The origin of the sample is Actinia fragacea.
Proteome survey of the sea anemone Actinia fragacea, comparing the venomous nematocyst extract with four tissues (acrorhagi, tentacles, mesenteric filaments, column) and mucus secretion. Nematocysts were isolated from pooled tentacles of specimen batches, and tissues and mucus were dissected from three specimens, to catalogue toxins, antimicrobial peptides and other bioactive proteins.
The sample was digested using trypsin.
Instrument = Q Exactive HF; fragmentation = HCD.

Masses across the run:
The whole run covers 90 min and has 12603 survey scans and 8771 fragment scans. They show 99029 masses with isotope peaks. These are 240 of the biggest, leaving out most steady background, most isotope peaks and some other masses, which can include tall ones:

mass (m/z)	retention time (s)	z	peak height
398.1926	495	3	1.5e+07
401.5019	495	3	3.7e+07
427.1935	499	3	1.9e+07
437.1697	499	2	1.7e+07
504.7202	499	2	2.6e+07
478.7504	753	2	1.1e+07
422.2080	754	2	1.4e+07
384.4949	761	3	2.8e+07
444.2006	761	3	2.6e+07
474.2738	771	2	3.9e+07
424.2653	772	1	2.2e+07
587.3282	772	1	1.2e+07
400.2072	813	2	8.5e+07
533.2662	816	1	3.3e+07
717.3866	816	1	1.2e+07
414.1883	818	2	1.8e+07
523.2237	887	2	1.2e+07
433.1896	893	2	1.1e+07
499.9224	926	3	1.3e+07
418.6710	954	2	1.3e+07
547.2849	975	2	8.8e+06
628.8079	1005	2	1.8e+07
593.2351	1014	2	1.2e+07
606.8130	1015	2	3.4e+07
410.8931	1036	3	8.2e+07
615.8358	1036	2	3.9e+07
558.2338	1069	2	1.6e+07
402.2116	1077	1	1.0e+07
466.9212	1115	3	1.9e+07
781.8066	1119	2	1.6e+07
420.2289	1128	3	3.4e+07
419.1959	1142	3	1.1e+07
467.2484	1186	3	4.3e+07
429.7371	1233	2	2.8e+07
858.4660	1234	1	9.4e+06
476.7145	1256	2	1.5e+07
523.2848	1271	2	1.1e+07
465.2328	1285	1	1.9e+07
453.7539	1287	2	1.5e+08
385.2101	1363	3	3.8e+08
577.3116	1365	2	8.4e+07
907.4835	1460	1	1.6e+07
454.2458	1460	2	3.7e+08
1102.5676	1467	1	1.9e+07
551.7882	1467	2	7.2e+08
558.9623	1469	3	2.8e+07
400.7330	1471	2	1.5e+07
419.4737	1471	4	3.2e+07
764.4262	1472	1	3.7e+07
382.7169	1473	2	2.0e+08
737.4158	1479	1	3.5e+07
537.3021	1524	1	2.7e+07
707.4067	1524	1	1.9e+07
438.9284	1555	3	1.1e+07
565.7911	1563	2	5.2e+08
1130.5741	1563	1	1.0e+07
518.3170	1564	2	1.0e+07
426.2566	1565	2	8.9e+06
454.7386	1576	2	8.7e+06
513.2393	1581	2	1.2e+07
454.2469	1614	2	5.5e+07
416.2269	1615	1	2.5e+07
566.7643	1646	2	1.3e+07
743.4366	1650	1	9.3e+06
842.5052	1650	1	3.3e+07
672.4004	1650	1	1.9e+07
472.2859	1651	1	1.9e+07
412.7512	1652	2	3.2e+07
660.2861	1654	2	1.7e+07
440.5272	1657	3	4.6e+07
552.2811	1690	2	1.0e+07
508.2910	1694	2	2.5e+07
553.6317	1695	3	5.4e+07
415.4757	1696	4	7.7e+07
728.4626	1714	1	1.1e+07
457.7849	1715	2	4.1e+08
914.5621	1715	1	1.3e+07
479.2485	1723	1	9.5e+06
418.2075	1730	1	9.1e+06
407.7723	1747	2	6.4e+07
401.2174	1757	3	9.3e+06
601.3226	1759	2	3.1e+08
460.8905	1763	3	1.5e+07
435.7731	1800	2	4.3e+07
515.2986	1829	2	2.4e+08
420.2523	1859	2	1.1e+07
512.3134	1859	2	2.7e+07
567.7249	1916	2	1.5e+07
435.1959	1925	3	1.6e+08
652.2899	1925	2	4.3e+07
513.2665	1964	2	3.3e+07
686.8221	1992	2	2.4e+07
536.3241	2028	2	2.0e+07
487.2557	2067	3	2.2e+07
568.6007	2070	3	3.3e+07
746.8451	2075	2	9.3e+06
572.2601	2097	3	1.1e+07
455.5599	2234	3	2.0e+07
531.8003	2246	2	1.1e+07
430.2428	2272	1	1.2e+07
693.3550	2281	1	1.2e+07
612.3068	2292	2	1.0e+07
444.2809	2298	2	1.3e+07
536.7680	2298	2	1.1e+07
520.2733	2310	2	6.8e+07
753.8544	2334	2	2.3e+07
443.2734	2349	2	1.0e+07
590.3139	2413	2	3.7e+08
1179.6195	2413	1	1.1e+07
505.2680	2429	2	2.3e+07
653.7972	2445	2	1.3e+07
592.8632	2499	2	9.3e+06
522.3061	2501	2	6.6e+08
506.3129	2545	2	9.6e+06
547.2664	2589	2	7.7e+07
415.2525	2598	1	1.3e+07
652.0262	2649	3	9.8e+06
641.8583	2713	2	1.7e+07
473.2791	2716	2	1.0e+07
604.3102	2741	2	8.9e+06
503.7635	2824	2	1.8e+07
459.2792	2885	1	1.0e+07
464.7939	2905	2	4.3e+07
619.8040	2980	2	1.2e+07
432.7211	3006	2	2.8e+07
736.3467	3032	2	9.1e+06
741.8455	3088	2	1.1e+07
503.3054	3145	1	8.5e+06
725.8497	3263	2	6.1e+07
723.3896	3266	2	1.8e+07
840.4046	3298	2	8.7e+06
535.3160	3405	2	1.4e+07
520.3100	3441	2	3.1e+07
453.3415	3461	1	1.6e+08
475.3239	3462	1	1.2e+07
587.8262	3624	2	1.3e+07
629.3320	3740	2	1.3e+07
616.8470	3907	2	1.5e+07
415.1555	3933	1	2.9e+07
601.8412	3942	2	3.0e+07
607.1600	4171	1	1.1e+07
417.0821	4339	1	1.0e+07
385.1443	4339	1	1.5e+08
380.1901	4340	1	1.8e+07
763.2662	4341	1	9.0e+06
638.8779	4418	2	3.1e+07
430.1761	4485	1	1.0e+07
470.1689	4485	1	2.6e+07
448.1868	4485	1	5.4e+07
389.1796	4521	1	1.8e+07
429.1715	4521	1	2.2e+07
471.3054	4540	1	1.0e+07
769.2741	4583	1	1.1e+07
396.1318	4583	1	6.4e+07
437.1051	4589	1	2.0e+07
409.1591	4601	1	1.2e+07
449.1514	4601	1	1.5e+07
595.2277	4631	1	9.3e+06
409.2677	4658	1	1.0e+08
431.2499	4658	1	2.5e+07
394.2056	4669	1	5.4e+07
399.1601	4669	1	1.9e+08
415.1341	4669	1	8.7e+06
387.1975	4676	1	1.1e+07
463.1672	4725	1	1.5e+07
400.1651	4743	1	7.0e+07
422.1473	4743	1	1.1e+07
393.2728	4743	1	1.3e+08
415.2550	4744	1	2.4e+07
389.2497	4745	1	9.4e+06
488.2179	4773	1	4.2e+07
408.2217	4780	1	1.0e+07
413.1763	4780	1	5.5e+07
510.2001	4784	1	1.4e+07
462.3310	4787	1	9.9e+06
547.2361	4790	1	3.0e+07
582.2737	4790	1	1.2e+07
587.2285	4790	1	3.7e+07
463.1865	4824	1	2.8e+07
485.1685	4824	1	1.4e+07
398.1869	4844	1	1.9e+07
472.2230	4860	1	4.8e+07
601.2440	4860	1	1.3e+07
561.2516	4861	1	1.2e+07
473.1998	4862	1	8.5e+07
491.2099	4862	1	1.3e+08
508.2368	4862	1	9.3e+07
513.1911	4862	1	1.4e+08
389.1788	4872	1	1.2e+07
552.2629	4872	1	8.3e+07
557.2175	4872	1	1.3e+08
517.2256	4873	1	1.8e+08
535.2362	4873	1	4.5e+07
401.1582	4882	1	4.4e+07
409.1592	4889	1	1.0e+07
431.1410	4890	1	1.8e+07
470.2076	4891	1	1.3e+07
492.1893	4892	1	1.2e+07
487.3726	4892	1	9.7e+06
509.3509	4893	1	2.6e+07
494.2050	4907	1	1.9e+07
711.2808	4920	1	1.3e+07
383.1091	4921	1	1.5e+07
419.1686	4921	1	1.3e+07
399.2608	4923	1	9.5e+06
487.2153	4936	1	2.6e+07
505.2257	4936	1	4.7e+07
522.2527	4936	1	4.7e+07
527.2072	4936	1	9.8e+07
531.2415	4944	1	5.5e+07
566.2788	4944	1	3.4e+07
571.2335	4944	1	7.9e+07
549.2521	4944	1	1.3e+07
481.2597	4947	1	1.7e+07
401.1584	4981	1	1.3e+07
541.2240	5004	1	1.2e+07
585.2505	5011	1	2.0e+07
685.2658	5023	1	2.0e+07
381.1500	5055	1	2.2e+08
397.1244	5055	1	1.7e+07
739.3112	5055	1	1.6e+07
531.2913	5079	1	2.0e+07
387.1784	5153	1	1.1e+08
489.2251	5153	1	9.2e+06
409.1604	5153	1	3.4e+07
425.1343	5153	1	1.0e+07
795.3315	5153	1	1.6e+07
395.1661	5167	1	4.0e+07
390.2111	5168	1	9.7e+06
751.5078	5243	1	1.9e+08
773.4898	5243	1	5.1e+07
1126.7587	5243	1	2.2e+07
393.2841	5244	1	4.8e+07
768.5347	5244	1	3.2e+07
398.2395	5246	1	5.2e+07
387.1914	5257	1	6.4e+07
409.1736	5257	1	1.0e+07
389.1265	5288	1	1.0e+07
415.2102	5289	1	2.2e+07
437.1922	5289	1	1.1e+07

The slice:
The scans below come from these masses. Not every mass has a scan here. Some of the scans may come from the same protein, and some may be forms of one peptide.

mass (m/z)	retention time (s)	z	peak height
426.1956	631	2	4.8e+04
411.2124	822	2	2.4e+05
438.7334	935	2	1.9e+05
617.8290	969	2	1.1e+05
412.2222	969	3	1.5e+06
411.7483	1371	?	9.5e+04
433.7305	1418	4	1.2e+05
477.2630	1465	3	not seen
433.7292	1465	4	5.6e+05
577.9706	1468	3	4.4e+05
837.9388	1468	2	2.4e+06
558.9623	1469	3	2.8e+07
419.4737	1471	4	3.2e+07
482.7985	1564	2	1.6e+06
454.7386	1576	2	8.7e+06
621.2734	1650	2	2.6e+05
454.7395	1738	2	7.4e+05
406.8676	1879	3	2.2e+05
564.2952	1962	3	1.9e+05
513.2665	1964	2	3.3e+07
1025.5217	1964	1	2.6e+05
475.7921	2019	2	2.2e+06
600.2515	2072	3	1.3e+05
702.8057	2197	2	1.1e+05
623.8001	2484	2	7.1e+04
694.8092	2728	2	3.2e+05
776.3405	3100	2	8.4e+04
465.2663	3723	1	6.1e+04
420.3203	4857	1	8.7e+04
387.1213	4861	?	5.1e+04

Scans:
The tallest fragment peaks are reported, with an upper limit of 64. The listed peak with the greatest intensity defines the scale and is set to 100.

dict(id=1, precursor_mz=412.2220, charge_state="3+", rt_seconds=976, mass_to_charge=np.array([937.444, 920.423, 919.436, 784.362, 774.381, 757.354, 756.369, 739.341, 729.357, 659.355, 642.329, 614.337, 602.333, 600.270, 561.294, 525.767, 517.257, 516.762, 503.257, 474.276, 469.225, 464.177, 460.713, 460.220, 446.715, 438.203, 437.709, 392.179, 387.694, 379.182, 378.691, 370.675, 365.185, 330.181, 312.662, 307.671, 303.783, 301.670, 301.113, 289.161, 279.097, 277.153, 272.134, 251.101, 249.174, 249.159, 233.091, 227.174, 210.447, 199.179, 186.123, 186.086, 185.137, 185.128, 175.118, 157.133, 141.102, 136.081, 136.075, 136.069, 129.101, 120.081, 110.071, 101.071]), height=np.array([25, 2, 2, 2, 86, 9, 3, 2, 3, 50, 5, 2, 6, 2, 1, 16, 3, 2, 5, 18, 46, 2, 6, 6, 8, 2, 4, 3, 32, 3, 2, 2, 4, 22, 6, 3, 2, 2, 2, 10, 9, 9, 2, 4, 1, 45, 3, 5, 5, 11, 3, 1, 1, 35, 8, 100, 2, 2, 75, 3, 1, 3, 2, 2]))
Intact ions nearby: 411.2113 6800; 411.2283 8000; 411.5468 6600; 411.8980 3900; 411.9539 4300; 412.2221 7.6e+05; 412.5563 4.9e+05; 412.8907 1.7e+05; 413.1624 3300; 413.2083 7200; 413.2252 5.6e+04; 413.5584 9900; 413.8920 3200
Candidate: ALLYDGQK(cam)NR (confidence 0.90)
Fragment ions: 175.118 -> y1 | 289.161 -> y2 | 474.276 -> y3 | 602.333 -> y4 | 301.670 -> y4++ | 659.355 -> y5 | 330.181 -> y5++ | 774.381 -> y6 | 387.694 -> y6++ | 937.444 -> y7 | 469.225 -> y7++ | 525.767 -> y8++ | 185.128 -> b2 | 272.134 -> y2-NH3 | 642.329 -> y5-NH3 | 756.369 -> y6-H2O | 757.354 -> y6-NH3 | 378.691 -> y6-H2O++ | 379.182 -> y6-NH3++ | 919.436 -> y7-H2O | 920.423 -> y7-NH3 | 460.220 -> y7-H2O++ | 460.713 -> y7-NH3++ | 516.762 -> y8-H2O++ | 517.257 -> y8-NH3++ | 157.133 -> a2 | 186.086 -> internal-GQ | 199.179 -> internal-LL-CO | 227.174 -> internal-LL | 249.159 -> internal-LY-CO | 251.101 -> internal-YD-CO | 277.153 -> internal-LY | 279.097 -> internal-YD | 301.113 -> internal-DGQ | 392.179 -> internal-LYD | 464.177 -> internal-YDGQ | 101.071 -> immonium Q | 136.075 -> immonium Y

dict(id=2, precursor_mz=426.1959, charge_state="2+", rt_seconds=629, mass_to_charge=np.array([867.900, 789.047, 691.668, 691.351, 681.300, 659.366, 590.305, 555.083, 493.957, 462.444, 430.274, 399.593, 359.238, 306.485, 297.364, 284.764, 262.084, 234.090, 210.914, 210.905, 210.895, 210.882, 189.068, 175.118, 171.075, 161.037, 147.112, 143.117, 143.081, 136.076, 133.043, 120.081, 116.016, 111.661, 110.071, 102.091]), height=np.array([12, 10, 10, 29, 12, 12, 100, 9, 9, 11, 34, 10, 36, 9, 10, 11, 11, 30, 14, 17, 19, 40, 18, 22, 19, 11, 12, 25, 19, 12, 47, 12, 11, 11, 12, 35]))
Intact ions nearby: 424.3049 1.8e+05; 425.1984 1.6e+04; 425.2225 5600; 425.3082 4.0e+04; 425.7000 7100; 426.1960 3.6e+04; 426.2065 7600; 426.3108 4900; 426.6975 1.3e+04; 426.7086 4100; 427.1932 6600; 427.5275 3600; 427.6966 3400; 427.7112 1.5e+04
Candidate: C(cam)TC(cam)ALAR (confidence 0.99)
Fragment ions: 175.118 -> y1 | 359.238 -> y3 | 430.274 -> y4 | 590.305 -> y5 | 691.351 -> y6 | 262.084 -> b2 | 133.043 -> a1 | 234.090 -> a2

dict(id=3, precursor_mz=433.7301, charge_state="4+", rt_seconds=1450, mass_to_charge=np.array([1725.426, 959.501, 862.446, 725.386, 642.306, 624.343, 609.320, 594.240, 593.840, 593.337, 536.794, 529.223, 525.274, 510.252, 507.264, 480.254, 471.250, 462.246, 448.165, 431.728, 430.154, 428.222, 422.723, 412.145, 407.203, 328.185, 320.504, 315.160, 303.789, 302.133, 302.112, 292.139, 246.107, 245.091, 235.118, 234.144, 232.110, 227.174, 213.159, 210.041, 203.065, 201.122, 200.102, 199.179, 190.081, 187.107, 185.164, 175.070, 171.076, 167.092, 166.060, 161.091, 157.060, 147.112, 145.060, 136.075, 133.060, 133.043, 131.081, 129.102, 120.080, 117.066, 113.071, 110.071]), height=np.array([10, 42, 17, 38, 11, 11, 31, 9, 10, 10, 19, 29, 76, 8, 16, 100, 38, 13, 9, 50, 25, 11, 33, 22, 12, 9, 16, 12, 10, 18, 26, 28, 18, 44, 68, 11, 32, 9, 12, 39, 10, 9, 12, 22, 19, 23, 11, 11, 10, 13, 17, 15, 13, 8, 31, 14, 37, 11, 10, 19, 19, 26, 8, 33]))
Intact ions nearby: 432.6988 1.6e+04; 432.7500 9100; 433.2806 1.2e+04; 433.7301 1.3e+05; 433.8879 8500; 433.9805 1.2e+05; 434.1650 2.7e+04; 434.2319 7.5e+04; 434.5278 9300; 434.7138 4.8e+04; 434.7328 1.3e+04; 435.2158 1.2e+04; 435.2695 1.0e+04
Candidate: SGTSDVILPHTVPH(cam)SK (confidence 0.90)
Fragment ions: 147.112 -> y1 | 234.144 -> y2 | 428.222 -> y3 | 525.274 -> y4 | 624.343 -> y5 | 725.386 -> y6 | 862.446 -> y7 | 431.728 -> y7++ | 959.501 -> y8 | 480.254 -> y8++ | 320.504 -> y8+++ | 536.794 -> y9++ | 593.337 -> y10++ | 145.060 -> b2 | 246.107 -> b3 | 448.165 -> b5 | 129.102 -> y1-H2O | 507.264 -> y4-H2O | 422.723 -> y7-H2O++ | 471.250 -> y8-H2O++ | 430.154 -> b5-H2O | 529.223 -> b6-H2O | 642.306 -> b7-H2O | 117.066 -> a2 | 175.070 -> internal-SD-CO | 185.164 -> internal-VI-CO | 199.179 -> internal-IL-CO | 201.122 -> internal-TV | 203.065 -> internal-SD | 213.159 -> internal-VI | 227.174 -> internal-IL | 235.118 -> internal-PH | 292.139 -> internal-PH(cam) | 302.133 -> internal-SDV | 328.185 -> internal-DVI | 110.071 -> immonium H | 593.840 -> y10++ isotope

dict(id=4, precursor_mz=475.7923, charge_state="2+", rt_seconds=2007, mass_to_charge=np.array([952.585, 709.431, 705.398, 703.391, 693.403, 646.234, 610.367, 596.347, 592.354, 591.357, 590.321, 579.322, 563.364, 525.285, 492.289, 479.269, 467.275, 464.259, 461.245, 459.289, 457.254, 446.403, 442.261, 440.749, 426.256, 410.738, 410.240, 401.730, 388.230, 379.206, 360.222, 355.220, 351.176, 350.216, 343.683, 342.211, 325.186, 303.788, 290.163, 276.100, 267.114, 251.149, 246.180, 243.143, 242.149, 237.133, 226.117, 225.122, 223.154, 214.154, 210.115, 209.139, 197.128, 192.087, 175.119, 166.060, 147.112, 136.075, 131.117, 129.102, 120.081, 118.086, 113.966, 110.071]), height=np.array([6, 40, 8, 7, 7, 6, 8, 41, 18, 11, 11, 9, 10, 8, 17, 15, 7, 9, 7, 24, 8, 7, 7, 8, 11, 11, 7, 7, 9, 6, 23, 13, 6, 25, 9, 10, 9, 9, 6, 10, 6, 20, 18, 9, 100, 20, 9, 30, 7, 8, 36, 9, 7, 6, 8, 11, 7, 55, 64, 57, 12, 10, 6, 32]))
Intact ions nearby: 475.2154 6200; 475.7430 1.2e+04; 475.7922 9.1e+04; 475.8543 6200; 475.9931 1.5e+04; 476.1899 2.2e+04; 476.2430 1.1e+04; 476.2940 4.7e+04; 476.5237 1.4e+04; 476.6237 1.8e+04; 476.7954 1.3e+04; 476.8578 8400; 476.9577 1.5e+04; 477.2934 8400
Candidate: LQIHVNKV (confidence 0.99)
Fragment ions: 118.086 -> y1 | 246.180 -> y2 | 360.222 -> y3 | 459.289 -> y4 | 596.347 -> y5 | 709.431 -> y6 | 355.220 -> y6++ | 242.149 -> b2 | 492.289 -> b4 | 591.357 -> b5 | 705.398 -> b6 | 342.211 -> y3-H2O | 442.261 -> y4-NH3 | 579.322 -> y5-NH3 | 290.163 -> y5-NH3++ | 410.738 -> y7-NH3++ | 225.122 -> b2-NH3 | 214.154 -> a2 | 563.364 -> a5 | 467.275 -> prec-NH3++ | 209.139 -> internal-HV-CO | 223.154 -> internal-IH-CO | 237.133 -> internal-HV | 243.143 -> internal-NK | 251.149 -> internal-IH | 350.216 -> internal-IHV | 351.176 -> internal-HVN | 379.206 -> internal-QIH | 464.259 -> internal-IHVN | 479.269 -> internal-HVNK | 110.071 -> immonium H

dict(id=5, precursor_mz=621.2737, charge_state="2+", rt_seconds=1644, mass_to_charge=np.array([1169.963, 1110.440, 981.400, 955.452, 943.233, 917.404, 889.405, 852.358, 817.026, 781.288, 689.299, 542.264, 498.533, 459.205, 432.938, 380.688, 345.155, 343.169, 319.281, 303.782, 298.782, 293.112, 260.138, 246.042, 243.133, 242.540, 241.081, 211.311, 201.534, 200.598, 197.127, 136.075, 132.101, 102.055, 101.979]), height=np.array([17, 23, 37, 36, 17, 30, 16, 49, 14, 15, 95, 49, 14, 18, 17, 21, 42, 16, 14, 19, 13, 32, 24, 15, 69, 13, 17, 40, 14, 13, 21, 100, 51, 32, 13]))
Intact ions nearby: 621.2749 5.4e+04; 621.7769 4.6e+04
Candidate: RADQAM(ox)YEEL (confidence 0.99)
Fragment ions: 132.101 -> y1 | 343.169 -> b3 | 542.264 -> b5 | 689.299 -> b6 | 345.155 -> b6++ | 852.358 -> b7 | 981.400 -> b8 | 1110.440 -> b9 | 243.133 -> y2-H2O | 917.404 -> b8-CH4SO | 293.112 -> internal-YE | 102.055 -> immonium E | 136.075 -> immonium Y

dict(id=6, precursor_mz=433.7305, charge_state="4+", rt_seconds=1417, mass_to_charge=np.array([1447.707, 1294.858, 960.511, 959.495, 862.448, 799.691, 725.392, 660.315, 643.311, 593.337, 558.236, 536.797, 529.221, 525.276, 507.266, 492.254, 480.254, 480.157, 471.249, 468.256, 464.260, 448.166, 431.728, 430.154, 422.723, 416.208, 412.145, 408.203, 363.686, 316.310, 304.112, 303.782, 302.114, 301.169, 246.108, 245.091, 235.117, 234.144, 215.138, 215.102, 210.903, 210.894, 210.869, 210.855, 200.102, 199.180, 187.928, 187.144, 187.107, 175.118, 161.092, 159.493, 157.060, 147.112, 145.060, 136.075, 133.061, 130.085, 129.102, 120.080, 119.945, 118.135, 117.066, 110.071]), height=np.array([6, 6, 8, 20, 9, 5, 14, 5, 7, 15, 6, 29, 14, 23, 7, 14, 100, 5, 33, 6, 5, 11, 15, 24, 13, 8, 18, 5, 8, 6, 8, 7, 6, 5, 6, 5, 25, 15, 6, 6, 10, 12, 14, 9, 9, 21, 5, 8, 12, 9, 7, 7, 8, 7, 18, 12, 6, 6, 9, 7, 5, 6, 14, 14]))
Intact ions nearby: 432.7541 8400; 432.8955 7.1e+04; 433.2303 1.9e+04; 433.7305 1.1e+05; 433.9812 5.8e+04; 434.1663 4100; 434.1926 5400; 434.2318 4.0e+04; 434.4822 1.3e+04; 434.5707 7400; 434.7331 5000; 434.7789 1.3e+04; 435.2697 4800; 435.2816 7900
Same precursor as scan 3. The peaks in common include scan 3's y4, y6, y7, y7++, y8, y8++, y9++ and y10++.
Candidate: SGTSDVILPHTVPH(cam)SK (confidence 0.75) / none of these (confidence 0.25)
Fragment ions: 147.112 -> y1 | 234.144 -> y2 | 525.276 -> y4 | 725.392 -> y6 | 862.448 -> y7 | 431.728 -> y7++ | 959.495 -> y8 | 480.254 -> y8++ | 536.797 -> y9++ | 593.337 -> y10++ | 145.060 -> b2 | 246.108 -> b3 | 448.166 -> b5 | 660.315 -> b7 | 129.102 -> y1-H2O | 130.085 -> y1-NH3 | 507.266 -> y4-H2O | 422.723 -> y7-H2O++ | 471.249 -> y8-H2O++ | 430.154 -> b5-H2O | 529.221 -> b6-H2O | 117.066 -> a2 | 187.107 -> internal-DV-CO | 215.102 -> internal-DV | 235.117 -> internal-PH | 304.112 -> internal-TSD | 492.254 -> internal-TVPH(cam) | 110.071 -> immonium H

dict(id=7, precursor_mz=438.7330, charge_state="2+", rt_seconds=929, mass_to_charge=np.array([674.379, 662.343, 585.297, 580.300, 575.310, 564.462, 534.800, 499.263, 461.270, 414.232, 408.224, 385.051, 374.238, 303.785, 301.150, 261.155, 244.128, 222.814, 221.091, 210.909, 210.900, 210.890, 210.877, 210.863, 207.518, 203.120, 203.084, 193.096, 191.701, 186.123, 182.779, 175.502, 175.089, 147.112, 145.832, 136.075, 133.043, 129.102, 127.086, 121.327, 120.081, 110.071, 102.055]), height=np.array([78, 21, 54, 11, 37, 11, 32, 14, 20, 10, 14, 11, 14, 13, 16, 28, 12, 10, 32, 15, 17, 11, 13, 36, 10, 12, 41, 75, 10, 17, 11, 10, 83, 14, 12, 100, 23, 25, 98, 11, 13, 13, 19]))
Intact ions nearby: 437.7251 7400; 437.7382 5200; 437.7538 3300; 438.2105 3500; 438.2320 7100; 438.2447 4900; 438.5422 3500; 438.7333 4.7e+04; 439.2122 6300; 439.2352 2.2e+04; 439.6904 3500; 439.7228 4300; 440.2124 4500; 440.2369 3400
Candidate: AMVNSLNK (confidence 0.99)
Fragment ions: 147.112 -> y1 | 261.155 -> y2 | 374.238 -> y3 | 461.270 -> y4 | 575.310 -> y5 | 674.379 -> y6 | 203.084 -> b2 | 129.102 -> y1-H2O | 244.128 -> y2-NH3 | 175.089 -> a2 | 301.150 -> internal-VNS | 414.232 -> internal-VNSL

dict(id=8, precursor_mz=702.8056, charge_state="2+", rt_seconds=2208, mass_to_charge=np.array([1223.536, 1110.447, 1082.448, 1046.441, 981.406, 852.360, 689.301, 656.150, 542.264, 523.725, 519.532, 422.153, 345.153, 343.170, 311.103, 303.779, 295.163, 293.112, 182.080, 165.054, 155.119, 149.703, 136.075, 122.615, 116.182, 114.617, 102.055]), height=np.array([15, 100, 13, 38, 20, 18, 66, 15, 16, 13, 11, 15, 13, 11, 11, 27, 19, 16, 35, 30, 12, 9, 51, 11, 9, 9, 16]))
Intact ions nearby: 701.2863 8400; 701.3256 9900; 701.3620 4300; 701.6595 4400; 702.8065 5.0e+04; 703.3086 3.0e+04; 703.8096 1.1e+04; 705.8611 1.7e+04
Against scan 5, the neutral mass is about 163.06 Da heavier. Recurring here: that scan's b3, b5, b6, b6++, b7, b8 and b9. Shifted by that mass: scan 5's y1 to 295.163 (y2 here).
Candidate: RADQAM(ox)YEELY (confidence 0.99)
Fragment ions: 182.080 -> y1 | 295.163 -> y2 | 343.170 -> b3 | 542.264 -> b5 | 689.301 -> b6 | 345.153 -> b6++ | 852.360 -> b7 | 981.406 -> b8 | 1110.447 -> b9 | 1223.536 -> b10 | 1046.441 -> b9-CH4SO | 1082.448 -> a9 | 293.112 -> internal-YE | 311.103 -> internal-M(ox)Y | 422.153 -> internal-YEE | 102.055 -> immonium E | 136.075 -> immonium Y

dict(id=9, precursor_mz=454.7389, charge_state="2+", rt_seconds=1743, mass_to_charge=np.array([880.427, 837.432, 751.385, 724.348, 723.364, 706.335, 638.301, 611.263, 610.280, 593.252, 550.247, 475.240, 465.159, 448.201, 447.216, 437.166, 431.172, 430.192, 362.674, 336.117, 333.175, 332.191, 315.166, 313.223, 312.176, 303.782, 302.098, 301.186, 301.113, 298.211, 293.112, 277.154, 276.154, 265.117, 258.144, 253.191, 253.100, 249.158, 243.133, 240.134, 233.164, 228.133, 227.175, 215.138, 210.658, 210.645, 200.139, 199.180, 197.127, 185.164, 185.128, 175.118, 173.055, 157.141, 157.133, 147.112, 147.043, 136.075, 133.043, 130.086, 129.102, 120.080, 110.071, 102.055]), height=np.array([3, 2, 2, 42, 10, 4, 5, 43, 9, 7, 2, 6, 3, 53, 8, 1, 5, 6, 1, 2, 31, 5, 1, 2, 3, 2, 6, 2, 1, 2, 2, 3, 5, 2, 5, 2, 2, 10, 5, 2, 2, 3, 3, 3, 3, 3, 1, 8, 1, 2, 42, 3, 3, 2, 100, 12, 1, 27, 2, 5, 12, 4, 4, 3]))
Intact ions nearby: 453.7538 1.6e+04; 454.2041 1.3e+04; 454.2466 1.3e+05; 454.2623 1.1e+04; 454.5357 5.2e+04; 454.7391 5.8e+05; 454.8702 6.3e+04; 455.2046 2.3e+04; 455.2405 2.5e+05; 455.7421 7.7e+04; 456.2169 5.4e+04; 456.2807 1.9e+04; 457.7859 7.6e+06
Against scan 1, the neutral mass is about 326.18 Da lighter. The peaks in common include that scan's b2. Moved by the same mass, divided by the ion's charge: scan 1's y4 to 276.154 (y2 here), y5 to 333.175 (y3 here), y6 to 448.201 (y4 here), y7 to 611.263 (y5 here), y8++ to 362.674 (y6++ here).
Candidate: ALLYDGQ(deam)K (confidence 0.99)
Fragment ions: 147.112 -> y1 | 276.154 -> y2 | 333.175 -> y3 | 448.201 -> y4 | 611.263 -> y5 | 724.348 -> y6 | 362.674 -> y6++ | 837.432 -> y7 | 185.128 -> b2 | 298.211 -> b3 | 129.102 -> y1-H2O | 130.086 -> y1-NH3 | 258.144 -> y2-H2O | 315.166 -> y3-H2O | 430.192 -> y4-H2O | 431.172 -> y4-NH3 | 593.252 -> y5-H2O | 706.335 -> y6-H2O | 157.133 -> a2 | 173.055 -> internal-DG | 199.180 -> internal-LL-CO | 227.175 -> internal-LL | 249.158 -> internal-LY-CO | 277.154 -> internal-LY | 302.098 -> internal-DGQ(deam) | 336.117 -> internal-YDG | 465.159 -> internal-YDGQ(deam) | 136.075 -> immonium Y

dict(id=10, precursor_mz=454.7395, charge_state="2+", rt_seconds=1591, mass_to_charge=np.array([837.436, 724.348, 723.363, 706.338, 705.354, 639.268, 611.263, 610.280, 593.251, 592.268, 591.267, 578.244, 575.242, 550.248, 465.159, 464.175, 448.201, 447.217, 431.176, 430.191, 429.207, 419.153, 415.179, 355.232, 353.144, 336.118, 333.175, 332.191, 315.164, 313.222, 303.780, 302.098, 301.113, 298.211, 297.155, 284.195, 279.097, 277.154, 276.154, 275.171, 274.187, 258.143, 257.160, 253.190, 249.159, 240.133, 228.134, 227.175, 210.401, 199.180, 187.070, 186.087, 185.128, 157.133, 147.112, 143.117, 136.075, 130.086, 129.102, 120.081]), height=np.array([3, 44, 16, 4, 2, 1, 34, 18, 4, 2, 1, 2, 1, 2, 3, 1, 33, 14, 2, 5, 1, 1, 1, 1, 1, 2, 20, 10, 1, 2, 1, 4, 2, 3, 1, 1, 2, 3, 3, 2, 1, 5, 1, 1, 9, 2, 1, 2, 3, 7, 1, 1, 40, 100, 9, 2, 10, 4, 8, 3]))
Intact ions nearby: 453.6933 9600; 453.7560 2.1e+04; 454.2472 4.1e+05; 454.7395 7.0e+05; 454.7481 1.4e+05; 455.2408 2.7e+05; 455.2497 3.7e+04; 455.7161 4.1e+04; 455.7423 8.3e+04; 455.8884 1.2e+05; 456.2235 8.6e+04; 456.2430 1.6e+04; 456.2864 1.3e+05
The same precursor as scan 9, but 3 min earlier. The peaks in common include that scan's b3, y1, y2, y3, y4, y5, y6 and y7.
Candidate: ALLYDGQ(deam)K (confidence 0.75) / none of these (confidence 0.25)
Fragment ions: 147.112 -> y1 | 276.154 -> y2 | 333.175 -> y3 | 448.201 -> y4 | 611.263 -> y5 | 724.348 -> y6 | 837.436 -> y7 | 185.128 -> b2 | 298.211 -> b3 | 129.102 -> y1-H2O | 130.086 -> y1-NH3 | 258.143 -> y2-H2O | 315.164 -> y3-H2O | 430.191 -> y4-H2O | 431.176 -> y4-NH3 | 593.251 -> y5-H2O | 706.338 -> y6-H2O | 157.133 -> a2 | 187.070 -> internal-GQ(deam) | 199.180 -> internal-LL-CO | 227.175 -> internal-LL | 249.159 -> internal-LY-CO | 277.154 -> internal-LY | 279.097 -> internal-YD | 302.098 -> internal-DGQ(deam) | 336.118 -> internal-YDG | 465.159 -> internal-YDGQ(deam) | 136.075 -> immonium Y

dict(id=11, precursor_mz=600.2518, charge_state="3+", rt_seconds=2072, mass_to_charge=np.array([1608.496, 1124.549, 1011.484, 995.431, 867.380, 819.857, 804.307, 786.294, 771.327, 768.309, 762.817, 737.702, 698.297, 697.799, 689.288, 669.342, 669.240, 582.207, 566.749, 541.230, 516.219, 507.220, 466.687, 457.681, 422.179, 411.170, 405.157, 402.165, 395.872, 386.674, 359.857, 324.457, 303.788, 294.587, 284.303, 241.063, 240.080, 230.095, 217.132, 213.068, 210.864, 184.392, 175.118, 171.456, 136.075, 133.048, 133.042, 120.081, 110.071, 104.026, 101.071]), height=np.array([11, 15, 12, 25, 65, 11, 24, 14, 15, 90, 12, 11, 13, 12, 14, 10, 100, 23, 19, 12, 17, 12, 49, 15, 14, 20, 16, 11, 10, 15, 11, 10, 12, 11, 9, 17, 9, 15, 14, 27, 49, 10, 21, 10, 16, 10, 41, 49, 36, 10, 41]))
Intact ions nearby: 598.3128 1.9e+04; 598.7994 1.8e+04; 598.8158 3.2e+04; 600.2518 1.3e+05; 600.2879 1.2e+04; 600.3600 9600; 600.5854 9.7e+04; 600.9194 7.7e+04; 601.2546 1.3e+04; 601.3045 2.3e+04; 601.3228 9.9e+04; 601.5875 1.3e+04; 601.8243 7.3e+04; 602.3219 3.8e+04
Candidate: C(cam)PFFDHQVVSC(cam)SC(cam)R (confidence 0.99)
Fragment ions: 175.118 -> y1 | 422.179 -> y3 | 582.207 -> y4 | 669.240 -> y5 | 768.309 -> y6 | 867.380 -> y7 | 995.431 -> y8 | 566.749 -> y9++ | 697.799 -> y11++ | 771.327 -> y12++ | 819.857 -> y13++ | 405.157 -> b3 | 804.307 -> b6 | 466.687 -> b7++ | 516.219 -> b8++ | 689.288 -> b11++ | 762.817 -> y12-NH3++ | 240.080 -> b2-H2O | 786.294 -> b6-H2O | 457.681 -> b7-H2O++ | 507.220 -> b8-H2O++ | 133.042 -> a1 | 230.095 -> a2 | 101.071 -> immonium Q | 110.071 -> immonium H | 120.081 -> immonium F | 698.297 -> y11++ isotope

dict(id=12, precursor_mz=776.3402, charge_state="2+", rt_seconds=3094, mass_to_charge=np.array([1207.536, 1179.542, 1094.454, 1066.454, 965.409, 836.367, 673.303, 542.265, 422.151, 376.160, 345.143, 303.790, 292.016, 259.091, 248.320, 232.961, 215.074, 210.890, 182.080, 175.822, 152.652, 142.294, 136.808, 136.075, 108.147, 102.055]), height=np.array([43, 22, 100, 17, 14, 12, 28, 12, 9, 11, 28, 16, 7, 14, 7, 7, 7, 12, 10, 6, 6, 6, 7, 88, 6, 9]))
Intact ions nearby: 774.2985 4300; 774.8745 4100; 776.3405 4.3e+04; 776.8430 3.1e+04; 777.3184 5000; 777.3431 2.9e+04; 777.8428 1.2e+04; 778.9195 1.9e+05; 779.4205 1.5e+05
Compared with scan 8, the neutral mass is about 147.07 Da heavier. Shared peaks include scan 8's b5 and y1. Shifted by that mass: scan 8's b6 to 836.367 (b7 here).
Candidate: RADQAMYEELYY (confidence 0.99)
Fragment ions: 182.080 -> y1 | 345.143 -> y2 | 542.265 -> b5 | 673.303 -> b6 | 836.367 -> b7 | 965.409 -> b8 | 1094.454 -> b9 | 1207.536 -> b10 | 1066.454 -> a9 | 1179.542 -> a10 | 259.091 -> internal-EE | 422.151 -> internal-YEE | 102.055 -> immonium E | 136.075 -> immonium Y

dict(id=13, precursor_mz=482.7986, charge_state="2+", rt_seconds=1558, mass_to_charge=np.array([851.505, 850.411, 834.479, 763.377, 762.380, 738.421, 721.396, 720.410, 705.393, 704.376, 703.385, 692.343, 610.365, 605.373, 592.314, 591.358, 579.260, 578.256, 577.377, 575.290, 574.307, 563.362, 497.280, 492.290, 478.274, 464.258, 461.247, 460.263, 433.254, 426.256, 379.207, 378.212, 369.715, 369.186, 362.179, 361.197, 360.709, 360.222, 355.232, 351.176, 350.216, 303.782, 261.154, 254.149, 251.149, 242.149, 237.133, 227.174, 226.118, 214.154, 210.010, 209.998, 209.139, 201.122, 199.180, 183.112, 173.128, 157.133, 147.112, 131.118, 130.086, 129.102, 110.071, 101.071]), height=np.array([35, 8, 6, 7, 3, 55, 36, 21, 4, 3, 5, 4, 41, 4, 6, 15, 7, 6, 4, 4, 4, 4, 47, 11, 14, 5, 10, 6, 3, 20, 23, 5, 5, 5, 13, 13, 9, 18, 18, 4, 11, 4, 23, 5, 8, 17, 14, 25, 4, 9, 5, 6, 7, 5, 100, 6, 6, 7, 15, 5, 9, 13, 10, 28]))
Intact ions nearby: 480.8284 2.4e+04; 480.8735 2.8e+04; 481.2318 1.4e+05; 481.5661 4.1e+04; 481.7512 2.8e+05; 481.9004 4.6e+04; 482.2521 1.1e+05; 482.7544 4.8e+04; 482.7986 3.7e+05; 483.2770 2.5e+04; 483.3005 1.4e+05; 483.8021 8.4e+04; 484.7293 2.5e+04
Candidate: ILQIHVNK (confidence 0.99)
Fragment ions: 147.112 -> y1 | 261.154 -> y2 | 360.222 -> y3 | 497.280 -> y4 | 610.365 -> y5 | 738.421 -> y6 | 369.715 -> y6++ | 851.505 -> y7 | 426.256 -> y7++ | 227.174 -> b2 | 355.232 -> b3 | 605.373 -> b5 | 129.102 -> y1-H2O | 130.086 -> y1-NH3 | 721.396 -> y6-NH3 | 834.479 -> y7-NH3 | 199.180 -> a2 | 577.377 -> a5 | 209.139 -> internal-HV-CO | 214.154 -> internal-LQ-CO | 237.133 -> internal-HV | 242.149 -> internal-LQ | 251.149 -> internal-IH | 350.216 -> internal-IHV | 351.176 -> internal-HVN | 379.207 -> internal-QIH | 464.258 -> internal-IHVN | 478.274 -> internal-QIHV | 492.290 -> internal-LQIH | 101.071 -> immonium Q | 110.071 -> immonium H

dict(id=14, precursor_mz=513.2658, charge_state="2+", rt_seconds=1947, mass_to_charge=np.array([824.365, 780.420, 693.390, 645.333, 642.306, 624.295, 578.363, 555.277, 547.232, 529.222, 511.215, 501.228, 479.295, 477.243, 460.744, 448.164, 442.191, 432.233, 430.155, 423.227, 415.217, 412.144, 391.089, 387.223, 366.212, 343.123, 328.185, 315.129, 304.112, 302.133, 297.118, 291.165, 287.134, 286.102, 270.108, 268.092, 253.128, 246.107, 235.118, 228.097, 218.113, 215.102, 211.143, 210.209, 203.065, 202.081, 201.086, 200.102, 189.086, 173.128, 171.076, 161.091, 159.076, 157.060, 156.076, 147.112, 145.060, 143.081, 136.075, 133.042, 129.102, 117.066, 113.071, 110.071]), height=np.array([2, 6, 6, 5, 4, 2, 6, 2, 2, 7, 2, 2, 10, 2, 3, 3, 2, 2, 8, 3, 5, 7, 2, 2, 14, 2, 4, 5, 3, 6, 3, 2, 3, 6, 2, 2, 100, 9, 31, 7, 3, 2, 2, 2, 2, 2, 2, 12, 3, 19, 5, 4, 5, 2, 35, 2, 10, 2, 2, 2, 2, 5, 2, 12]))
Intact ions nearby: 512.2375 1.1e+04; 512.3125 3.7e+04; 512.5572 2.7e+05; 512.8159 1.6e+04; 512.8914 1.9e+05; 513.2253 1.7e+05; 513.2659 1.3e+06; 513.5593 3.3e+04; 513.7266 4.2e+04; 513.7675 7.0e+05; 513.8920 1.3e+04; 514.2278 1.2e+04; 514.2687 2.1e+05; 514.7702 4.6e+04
Against scan 3, this peptide measures about 706.37 Da lighter. Recurring here: that scan's b2, b3 and b5. Shifted by that mass: that scan's y7 to 156.076 (y1 here), y8 to 253.128 (y2 here).
Candidate: SGTSDVILPH (confidence 0.99)
Fragment ions: 156.076 -> y1 | 253.128 -> y2 | 366.212 -> y3 | 479.295 -> y4 | 578.363 -> y5 | 693.390 -> y6 | 780.420 -> y7 | 145.060 -> b2 | 246.107 -> b3 | 448.164 -> b5 | 547.232 -> b6 | 235.118 -> y2-H2O | 432.233 -> y8-H2O++ | 460.744 -> y9-H2O++ | 228.097 -> b3-H2O | 315.129 -> b4-H2O | 430.155 -> b5-H2O | 529.222 -> b6-H2O | 642.306 -> b7-H2O | 117.066 -> a2 | 218.113 -> a3 | 159.076 -> internal-GT | 161.091 -> internal-TS-CO | 171.076 -> internal-TS-H2O | 189.086 -> internal-TS | 203.065 -> internal-SD | 211.143 -> internal-LP | 215.102 -> internal-DV | 286.102 -> internal-TSD-H2O | 302.133 -> internal-SDV | 304.112 -> internal-TSD | 328.185 -> internal-DVI | 415.217 -> internal-SDVI | 110.071 -> immonium H

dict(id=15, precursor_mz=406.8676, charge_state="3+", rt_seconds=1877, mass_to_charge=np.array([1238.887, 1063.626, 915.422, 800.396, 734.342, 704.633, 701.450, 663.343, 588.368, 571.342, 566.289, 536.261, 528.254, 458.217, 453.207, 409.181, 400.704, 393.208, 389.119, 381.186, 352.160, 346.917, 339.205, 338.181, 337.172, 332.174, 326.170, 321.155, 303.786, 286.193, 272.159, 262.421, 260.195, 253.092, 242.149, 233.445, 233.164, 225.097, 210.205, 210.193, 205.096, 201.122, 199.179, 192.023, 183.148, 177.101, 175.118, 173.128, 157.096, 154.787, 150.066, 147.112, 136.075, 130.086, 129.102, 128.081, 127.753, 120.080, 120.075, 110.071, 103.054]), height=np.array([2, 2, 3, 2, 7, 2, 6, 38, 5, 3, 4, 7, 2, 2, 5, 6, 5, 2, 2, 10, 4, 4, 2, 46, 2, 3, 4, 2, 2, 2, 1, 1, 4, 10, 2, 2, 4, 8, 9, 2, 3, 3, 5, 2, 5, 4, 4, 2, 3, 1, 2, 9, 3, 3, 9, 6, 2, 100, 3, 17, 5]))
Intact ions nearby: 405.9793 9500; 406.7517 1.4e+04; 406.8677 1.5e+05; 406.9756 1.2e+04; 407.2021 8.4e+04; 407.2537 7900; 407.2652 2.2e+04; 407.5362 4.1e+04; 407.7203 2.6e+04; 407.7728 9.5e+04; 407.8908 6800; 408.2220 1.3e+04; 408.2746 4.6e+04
Candidate: FGVDHPIDYR (confidence 0.99)
Fragment ions: 175.118 -> y1 | 338.181 -> y2 | 453.207 -> y3 | 566.289 -> y4 | 663.343 -> y5 | 332.174 -> y5++ | 800.396 -> y6 | 400.704 -> y6++ | 915.422 -> y7 | 458.217 -> y7++ | 536.261 -> y9++ | 205.096 -> b2 | 321.155 -> y2-NH3 | 177.101 -> a2 | 129.102 -> internal-GV-CO | 157.096 -> internal-GV | 225.097 -> internal-DH-CO | 253.092 -> internal-DH | 326.170 -> internal-PID | 352.160 -> internal-VDH | 409.181 -> internal-GVDH | 110.071 -> immonium H | 120.080 -> immonium F | 136.075 -> immonium Y

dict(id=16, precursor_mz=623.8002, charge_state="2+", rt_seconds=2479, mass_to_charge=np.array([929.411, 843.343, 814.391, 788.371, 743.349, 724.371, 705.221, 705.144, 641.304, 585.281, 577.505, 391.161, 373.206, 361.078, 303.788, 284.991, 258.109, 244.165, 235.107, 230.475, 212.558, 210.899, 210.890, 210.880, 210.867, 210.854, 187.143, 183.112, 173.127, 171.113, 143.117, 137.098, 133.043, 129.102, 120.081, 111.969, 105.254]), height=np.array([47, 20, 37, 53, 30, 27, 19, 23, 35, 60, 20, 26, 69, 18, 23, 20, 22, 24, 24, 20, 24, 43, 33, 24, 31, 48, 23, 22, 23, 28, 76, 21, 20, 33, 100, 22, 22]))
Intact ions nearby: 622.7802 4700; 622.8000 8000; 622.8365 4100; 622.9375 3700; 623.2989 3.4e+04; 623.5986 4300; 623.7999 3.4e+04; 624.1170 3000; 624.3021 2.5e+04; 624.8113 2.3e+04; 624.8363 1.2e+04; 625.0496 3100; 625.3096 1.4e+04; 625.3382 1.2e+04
Candidate: not identified

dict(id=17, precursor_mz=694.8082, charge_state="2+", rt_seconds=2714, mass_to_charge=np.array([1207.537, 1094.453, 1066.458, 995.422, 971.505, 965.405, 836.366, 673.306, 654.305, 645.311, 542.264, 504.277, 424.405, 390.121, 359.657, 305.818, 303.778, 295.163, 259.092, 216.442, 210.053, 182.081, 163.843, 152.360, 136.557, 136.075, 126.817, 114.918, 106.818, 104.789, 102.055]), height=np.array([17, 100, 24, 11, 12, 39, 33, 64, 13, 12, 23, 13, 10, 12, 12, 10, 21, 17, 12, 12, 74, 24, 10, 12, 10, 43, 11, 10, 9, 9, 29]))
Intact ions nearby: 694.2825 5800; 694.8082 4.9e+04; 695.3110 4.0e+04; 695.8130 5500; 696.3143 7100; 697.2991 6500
Against scan 8, this peptide measures about 15.99 Da lighter. Shared peaks include scan 8's b5, y1 and y2. Shifted by that mass: scan 8's b6 to 673.306, b7 to 836.366, b8 to 965.405, b9 to 1094.453, b10 to 1207.537.
Candidate: RADQAMYEELY (confidence 0.99)
Fragment ions: 182.081 -> y1 | 295.163 -> y2 | 542.264 -> b5 | 673.306 -> b6 | 836.366 -> b7 | 965.405 -> b8 | 1094.453 -> b9 | 1207.537 -> b10 | 645.311 -> a6 | 1066.458 -> a9 | 259.092 -> internal-EE | 102.055 -> immonium E | 136.075 -> immonium Y

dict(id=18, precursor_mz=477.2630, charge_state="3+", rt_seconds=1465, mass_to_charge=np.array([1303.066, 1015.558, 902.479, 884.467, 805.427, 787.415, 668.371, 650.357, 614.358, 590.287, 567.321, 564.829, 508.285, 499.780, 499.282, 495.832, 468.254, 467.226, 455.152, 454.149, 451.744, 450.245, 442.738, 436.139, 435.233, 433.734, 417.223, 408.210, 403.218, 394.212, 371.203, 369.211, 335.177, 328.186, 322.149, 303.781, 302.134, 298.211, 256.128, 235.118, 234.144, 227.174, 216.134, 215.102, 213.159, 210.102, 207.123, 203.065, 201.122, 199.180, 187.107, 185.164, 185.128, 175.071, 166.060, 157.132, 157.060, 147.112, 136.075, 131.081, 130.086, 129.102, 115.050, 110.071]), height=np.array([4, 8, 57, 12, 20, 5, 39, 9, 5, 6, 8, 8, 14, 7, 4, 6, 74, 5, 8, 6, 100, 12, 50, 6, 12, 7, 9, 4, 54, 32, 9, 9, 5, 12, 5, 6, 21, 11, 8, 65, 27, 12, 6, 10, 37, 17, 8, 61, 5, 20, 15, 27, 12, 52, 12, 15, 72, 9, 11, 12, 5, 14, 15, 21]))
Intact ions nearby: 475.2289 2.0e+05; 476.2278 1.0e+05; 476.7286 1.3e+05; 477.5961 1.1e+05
Candidate: SDVILPHTVPHSK (confidence 0.99)
Fragment ions: 147.112 -> y1 | 234.144 -> y2 | 371.203 -> y3 | 468.254 -> y4 | 567.321 -> y5 | 668.371 -> y6 | 805.427 -> y7 | 403.218 -> y7++ | 902.479 -> y8 | 451.744 -> y8++ | 1015.558 -> y9 | 508.285 -> y9++ | 564.829 -> y10++ | 614.358 -> y11++ | 203.065 -> b2 | 302.134 -> b3 | 129.102 -> y1-H2O | 130.086 -> y1-NH3 | 216.134 -> y2-H2O | 450.245 -> y4-H2O | 650.357 -> y6-H2O | 787.415 -> y7-H2O | 394.212 -> y7-H2O++ | 884.467 -> y8-H2O | 442.738 -> y8-H2O++ | 499.282 -> y9-H2O++ | 175.071 -> a2 | 185.164 -> internal-VI-CO | 187.107 -> internal-DV-CO | 199.180 -> internal-IL-CO | 201.122 -> internal-TV | 207.123 -> internal-PH-CO | 213.159 -> internal-VI | 215.102 -> internal-DV | 227.174 -> internal-IL | 235.118 -> internal-PH | 322.149 -> internal-PHS | 328.186 -> internal-DVI | 435.233 -> internal-PHTV | 110.071 -> immonium H

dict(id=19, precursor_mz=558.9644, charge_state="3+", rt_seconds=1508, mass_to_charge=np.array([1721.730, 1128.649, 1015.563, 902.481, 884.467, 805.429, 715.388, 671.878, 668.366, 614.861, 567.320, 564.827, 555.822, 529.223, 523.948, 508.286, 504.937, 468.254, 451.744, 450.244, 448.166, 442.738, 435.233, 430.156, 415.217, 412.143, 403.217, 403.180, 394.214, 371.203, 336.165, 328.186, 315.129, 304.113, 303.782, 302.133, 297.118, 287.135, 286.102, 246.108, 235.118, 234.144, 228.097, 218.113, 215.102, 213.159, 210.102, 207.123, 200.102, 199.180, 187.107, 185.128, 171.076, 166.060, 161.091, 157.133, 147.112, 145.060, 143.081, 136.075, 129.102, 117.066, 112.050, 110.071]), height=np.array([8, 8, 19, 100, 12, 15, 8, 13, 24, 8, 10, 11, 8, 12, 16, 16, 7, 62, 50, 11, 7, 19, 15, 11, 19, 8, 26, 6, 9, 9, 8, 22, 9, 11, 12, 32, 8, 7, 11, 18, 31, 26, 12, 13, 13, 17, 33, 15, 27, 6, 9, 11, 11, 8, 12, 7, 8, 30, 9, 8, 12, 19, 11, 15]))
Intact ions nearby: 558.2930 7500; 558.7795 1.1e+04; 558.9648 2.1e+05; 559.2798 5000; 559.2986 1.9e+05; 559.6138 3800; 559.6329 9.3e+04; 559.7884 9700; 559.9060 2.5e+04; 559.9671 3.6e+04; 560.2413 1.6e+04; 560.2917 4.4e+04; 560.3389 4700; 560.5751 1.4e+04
Relative to scan 3, this peptide measures about 57.02 Da lighter. The peaks in common include that scan's b2, b3, b5, y1 and y2. Moved by the same mass: that scan's y3 to 371.203, y4 to 468.254, y5 to 567.320, y6 to 668.366, y7 to 805.429.
Candidate: SGTSDVILPHTVPHSK (confidence 0.99)
Fragment ions: 147.112 -> y1 | 234.144 -> y2 | 371.203 -> y3 | 468.254 -> y4 | 567.320 -> y5 | 668.366 -> y6 | 805.429 -> y7 | 403.217 -> y7++ | 902.481 -> y8 | 451.744 -> y8++ | 1015.563 -> y9 | 508.286 -> y9++ | 1128.649 -> y10 | 564.827 -> y10++ | 671.878 -> y12++ | 715.388 -> y13++ | 145.060 -> b2 | 246.108 -> b3 | 448.166 -> b5 | 129.102 -> y1-H2O | 450.244 -> y4-H2O | 394.214 -> y7-H2O++ | 884.467 -> y8-H2O | 442.738 -> y8-H2O++ | 555.822 -> y10-H2O++ | 228.097 -> b3-H2O | 315.129 -> b4-H2O | 430.156 -> b5-H2O | 529.223 -> b6-H2O | 117.066 -> a2 | 218.113 -> a3 | 187.107 -> internal-DV-CO | 207.123 -> internal-PH-CO | 213.159 -> internal-VI | 215.102 -> internal-DV | 235.118 -> internal-PH | 286.102 -> internal-TSD-H2O | 302.133 -> internal-SDV | 304.113 -> internal-TSD | 328.186 -> internal-DVI | 336.165 -> internal-PHT | 403.180 -> internal-TSDV | 415.217 -> internal-SDVI | 435.233 -> internal-PHTV | 110.071 -> immonium H

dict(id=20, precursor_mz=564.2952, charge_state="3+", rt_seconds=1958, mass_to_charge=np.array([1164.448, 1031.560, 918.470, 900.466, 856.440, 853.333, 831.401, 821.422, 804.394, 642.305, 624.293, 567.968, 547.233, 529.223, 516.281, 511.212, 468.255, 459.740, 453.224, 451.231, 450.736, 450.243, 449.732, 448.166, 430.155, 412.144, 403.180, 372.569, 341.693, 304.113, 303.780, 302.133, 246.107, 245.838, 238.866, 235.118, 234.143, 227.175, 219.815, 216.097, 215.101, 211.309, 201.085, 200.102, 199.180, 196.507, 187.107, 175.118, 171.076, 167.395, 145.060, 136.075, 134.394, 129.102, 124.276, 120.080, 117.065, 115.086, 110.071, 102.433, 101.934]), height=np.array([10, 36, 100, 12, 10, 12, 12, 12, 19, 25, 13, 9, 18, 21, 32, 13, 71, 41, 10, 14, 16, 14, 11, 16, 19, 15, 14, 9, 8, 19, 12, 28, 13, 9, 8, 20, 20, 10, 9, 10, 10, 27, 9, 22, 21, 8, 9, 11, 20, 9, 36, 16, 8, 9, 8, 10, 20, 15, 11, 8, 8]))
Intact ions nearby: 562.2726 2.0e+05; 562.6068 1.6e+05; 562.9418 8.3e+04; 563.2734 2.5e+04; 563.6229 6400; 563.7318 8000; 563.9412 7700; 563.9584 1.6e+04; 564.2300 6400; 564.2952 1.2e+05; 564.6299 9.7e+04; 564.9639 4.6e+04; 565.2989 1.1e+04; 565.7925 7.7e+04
Compared with scan 19, the neutral mass is about 15.99 Da heavier. The peaks in common include that scan's b2, b3, b5, y2 and y4. Moved by the same mass, divided by the ion's charge: scan 19's y7 to 821.422, y8 to 918.470, y8++ to 459.740, y9 to 1031.560, y9++ to 516.281.
Candidate: SGTSDVILPH(ox)TVPHSK (confidence 0.65) / SGTSDVILP(ox)HTVPHSK (confidence 0.05) / none of these (confidence 0.30)
Localization is not certain.
Fragment ions, taking the likeliest candidate: 234.143 -> y2 | 468.255 -> y4 | 821.422 -> y7 | 918.470 -> y8 | 459.740 -> y8++ | 1031.560 -> y9 | 516.281 -> y9++ | 145.060 -> b2 | 246.107 -> b3 | 448.166 -> b5 | 547.233 -> b6 | 129.102 -> y1-H2O | 450.243 -> y4-H2O | 451.231 -> y4-NH3 | 804.394 -> y7-NH3 | 900.466 -> y8-H2O | 450.736 -> y8-H2O++ | 430.155 -> b5-H2O | 529.223 -> b6-H2O | 642.305 -> b7-H2O | 117.065 -> a2 | 187.107 -> internal-DV-CO | 199.180 -> internal-IL-CO | 215.101 -> internal-DV | 227.175 -> internal-IL | 235.118 -> internal-PH | 302.133 -> internal-SDV | 304.113 -> internal-TSD | 403.180 -> internal-TSDV | 110.071 -> immonium H

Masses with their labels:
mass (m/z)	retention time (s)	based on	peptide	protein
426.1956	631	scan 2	C(cam)TC(cam)ALAR	Macrophage scavenger receptor types I and II-like (A0A6P8HUD5)
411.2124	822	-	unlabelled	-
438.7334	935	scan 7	AMVNSLNK	Major antigen-like (A0A6P8ILG1)
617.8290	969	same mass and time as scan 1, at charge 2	ALLYDGQK(cam)NR	DELTA-actitoxin-Afr1c (A0A515MEN7)
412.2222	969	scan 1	ALLYDGQK(cam)NR	DELTA-actitoxin-Afr1c (A0A515MEN7)
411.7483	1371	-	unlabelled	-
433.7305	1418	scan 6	SGTSDVILPHTVPH(cam)SK (uncertain)	DELTA-actitoxin-Afr1c (A0A515MEN7), if the peptide is right
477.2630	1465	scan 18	SDVILPHTVPHSK	DELTA-actitoxin-Afr1c (A0A515MEN7)
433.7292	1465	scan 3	SGTSDVILPHTVPH(cam)SK	DELTA-actitoxin-Afr1c (A0A515MEN7)
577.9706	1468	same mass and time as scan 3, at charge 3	SGTSDVILPHTVPH(cam)SK	DELTA-actitoxin-Afr1c (A0A515MEN7)
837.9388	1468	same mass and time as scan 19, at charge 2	SGTSDVILPHTVPHSK	DELTA-actitoxin-Afr1c (A0A515MEN7)
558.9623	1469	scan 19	SGTSDVILPHTVPHSK	DELTA-actitoxin-Afr1c (A0A515MEN7)
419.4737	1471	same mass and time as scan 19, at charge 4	SGTSDVILPHTVPHSK	DELTA-actitoxin-Afr1c (A0A515MEN7)
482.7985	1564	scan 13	ILQIHVNK	DELTA-actitoxin-Afr1c (A0A515MEN7)
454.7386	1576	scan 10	ALLYDGQ(deam)K (uncertain)	DELTA-actitoxin-Afr1c (A0A515MEN7), if the peptide is right
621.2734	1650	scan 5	RADQAM(ox)YEEL	DELTA-actitoxin-Afr1c (A0A515MEN7)
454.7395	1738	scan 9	ALLYDGQ(deam)K	DELTA-actitoxin-Afr1c (A0A515MEN7)
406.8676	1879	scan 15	FGVDHPIDYR	Synaptic vesicle membrane protein VAT-1 homolog (A0A6P8I1L8)
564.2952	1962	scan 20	SGTSDVILPH(ox)TVPHSK (uncertain)	DELTA-actitoxin-Afr1c (A0A515MEN7), if the peptide is right
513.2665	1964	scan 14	SGTSDVILPH	DELTA-actitoxin-Afr1c (A0A515MEN7)
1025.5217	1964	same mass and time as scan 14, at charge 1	SGTSDVILPH	DELTA-actitoxin-Afr1c (A0A515MEN7)
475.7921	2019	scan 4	LQIHVNKV	DELTA-actitoxin-Afr1c (A0A515MEN7)
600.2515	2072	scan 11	C(cam)PFFDHQVVSC(cam)SC(cam)R	Macrophage scavenger receptor types I and II-like (A0A6P8HUD5)
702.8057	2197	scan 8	RADQAM(ox)YEELY	DELTA-actitoxin-Afr1c (A0A515MEN7)
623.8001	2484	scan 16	unlabelled	-
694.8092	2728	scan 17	RADQAMYEELY	DELTA-actitoxin-Afr1c (A0A515MEN7)
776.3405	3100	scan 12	RADQAMYEELYY	DELTA-actitoxin-Afr1c (A0A515MEN7)
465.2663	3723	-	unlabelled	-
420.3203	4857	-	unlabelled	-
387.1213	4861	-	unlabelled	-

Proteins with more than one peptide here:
- Scans 1, 3, 4, 5, 8, 9, 12, 13, 14, 17, 18 and 19: 10 peptides of DELTA-actitoxin-Afr1c (A0A515MEN7, Actinia fragacea). These scans cover residues 54-79, 127-138 and 171-179 of its 179 residues. Scans 6, 10 and 20 may belong here too.
- Scans 2 and 11: 2 peptides of Macrophage scavenger receptor types I and II-like (LOC116295359, A0A6P8HUD5, Actinia tenebrosa). These scans cover residues 116-129 and 148-154 of its 174 residues.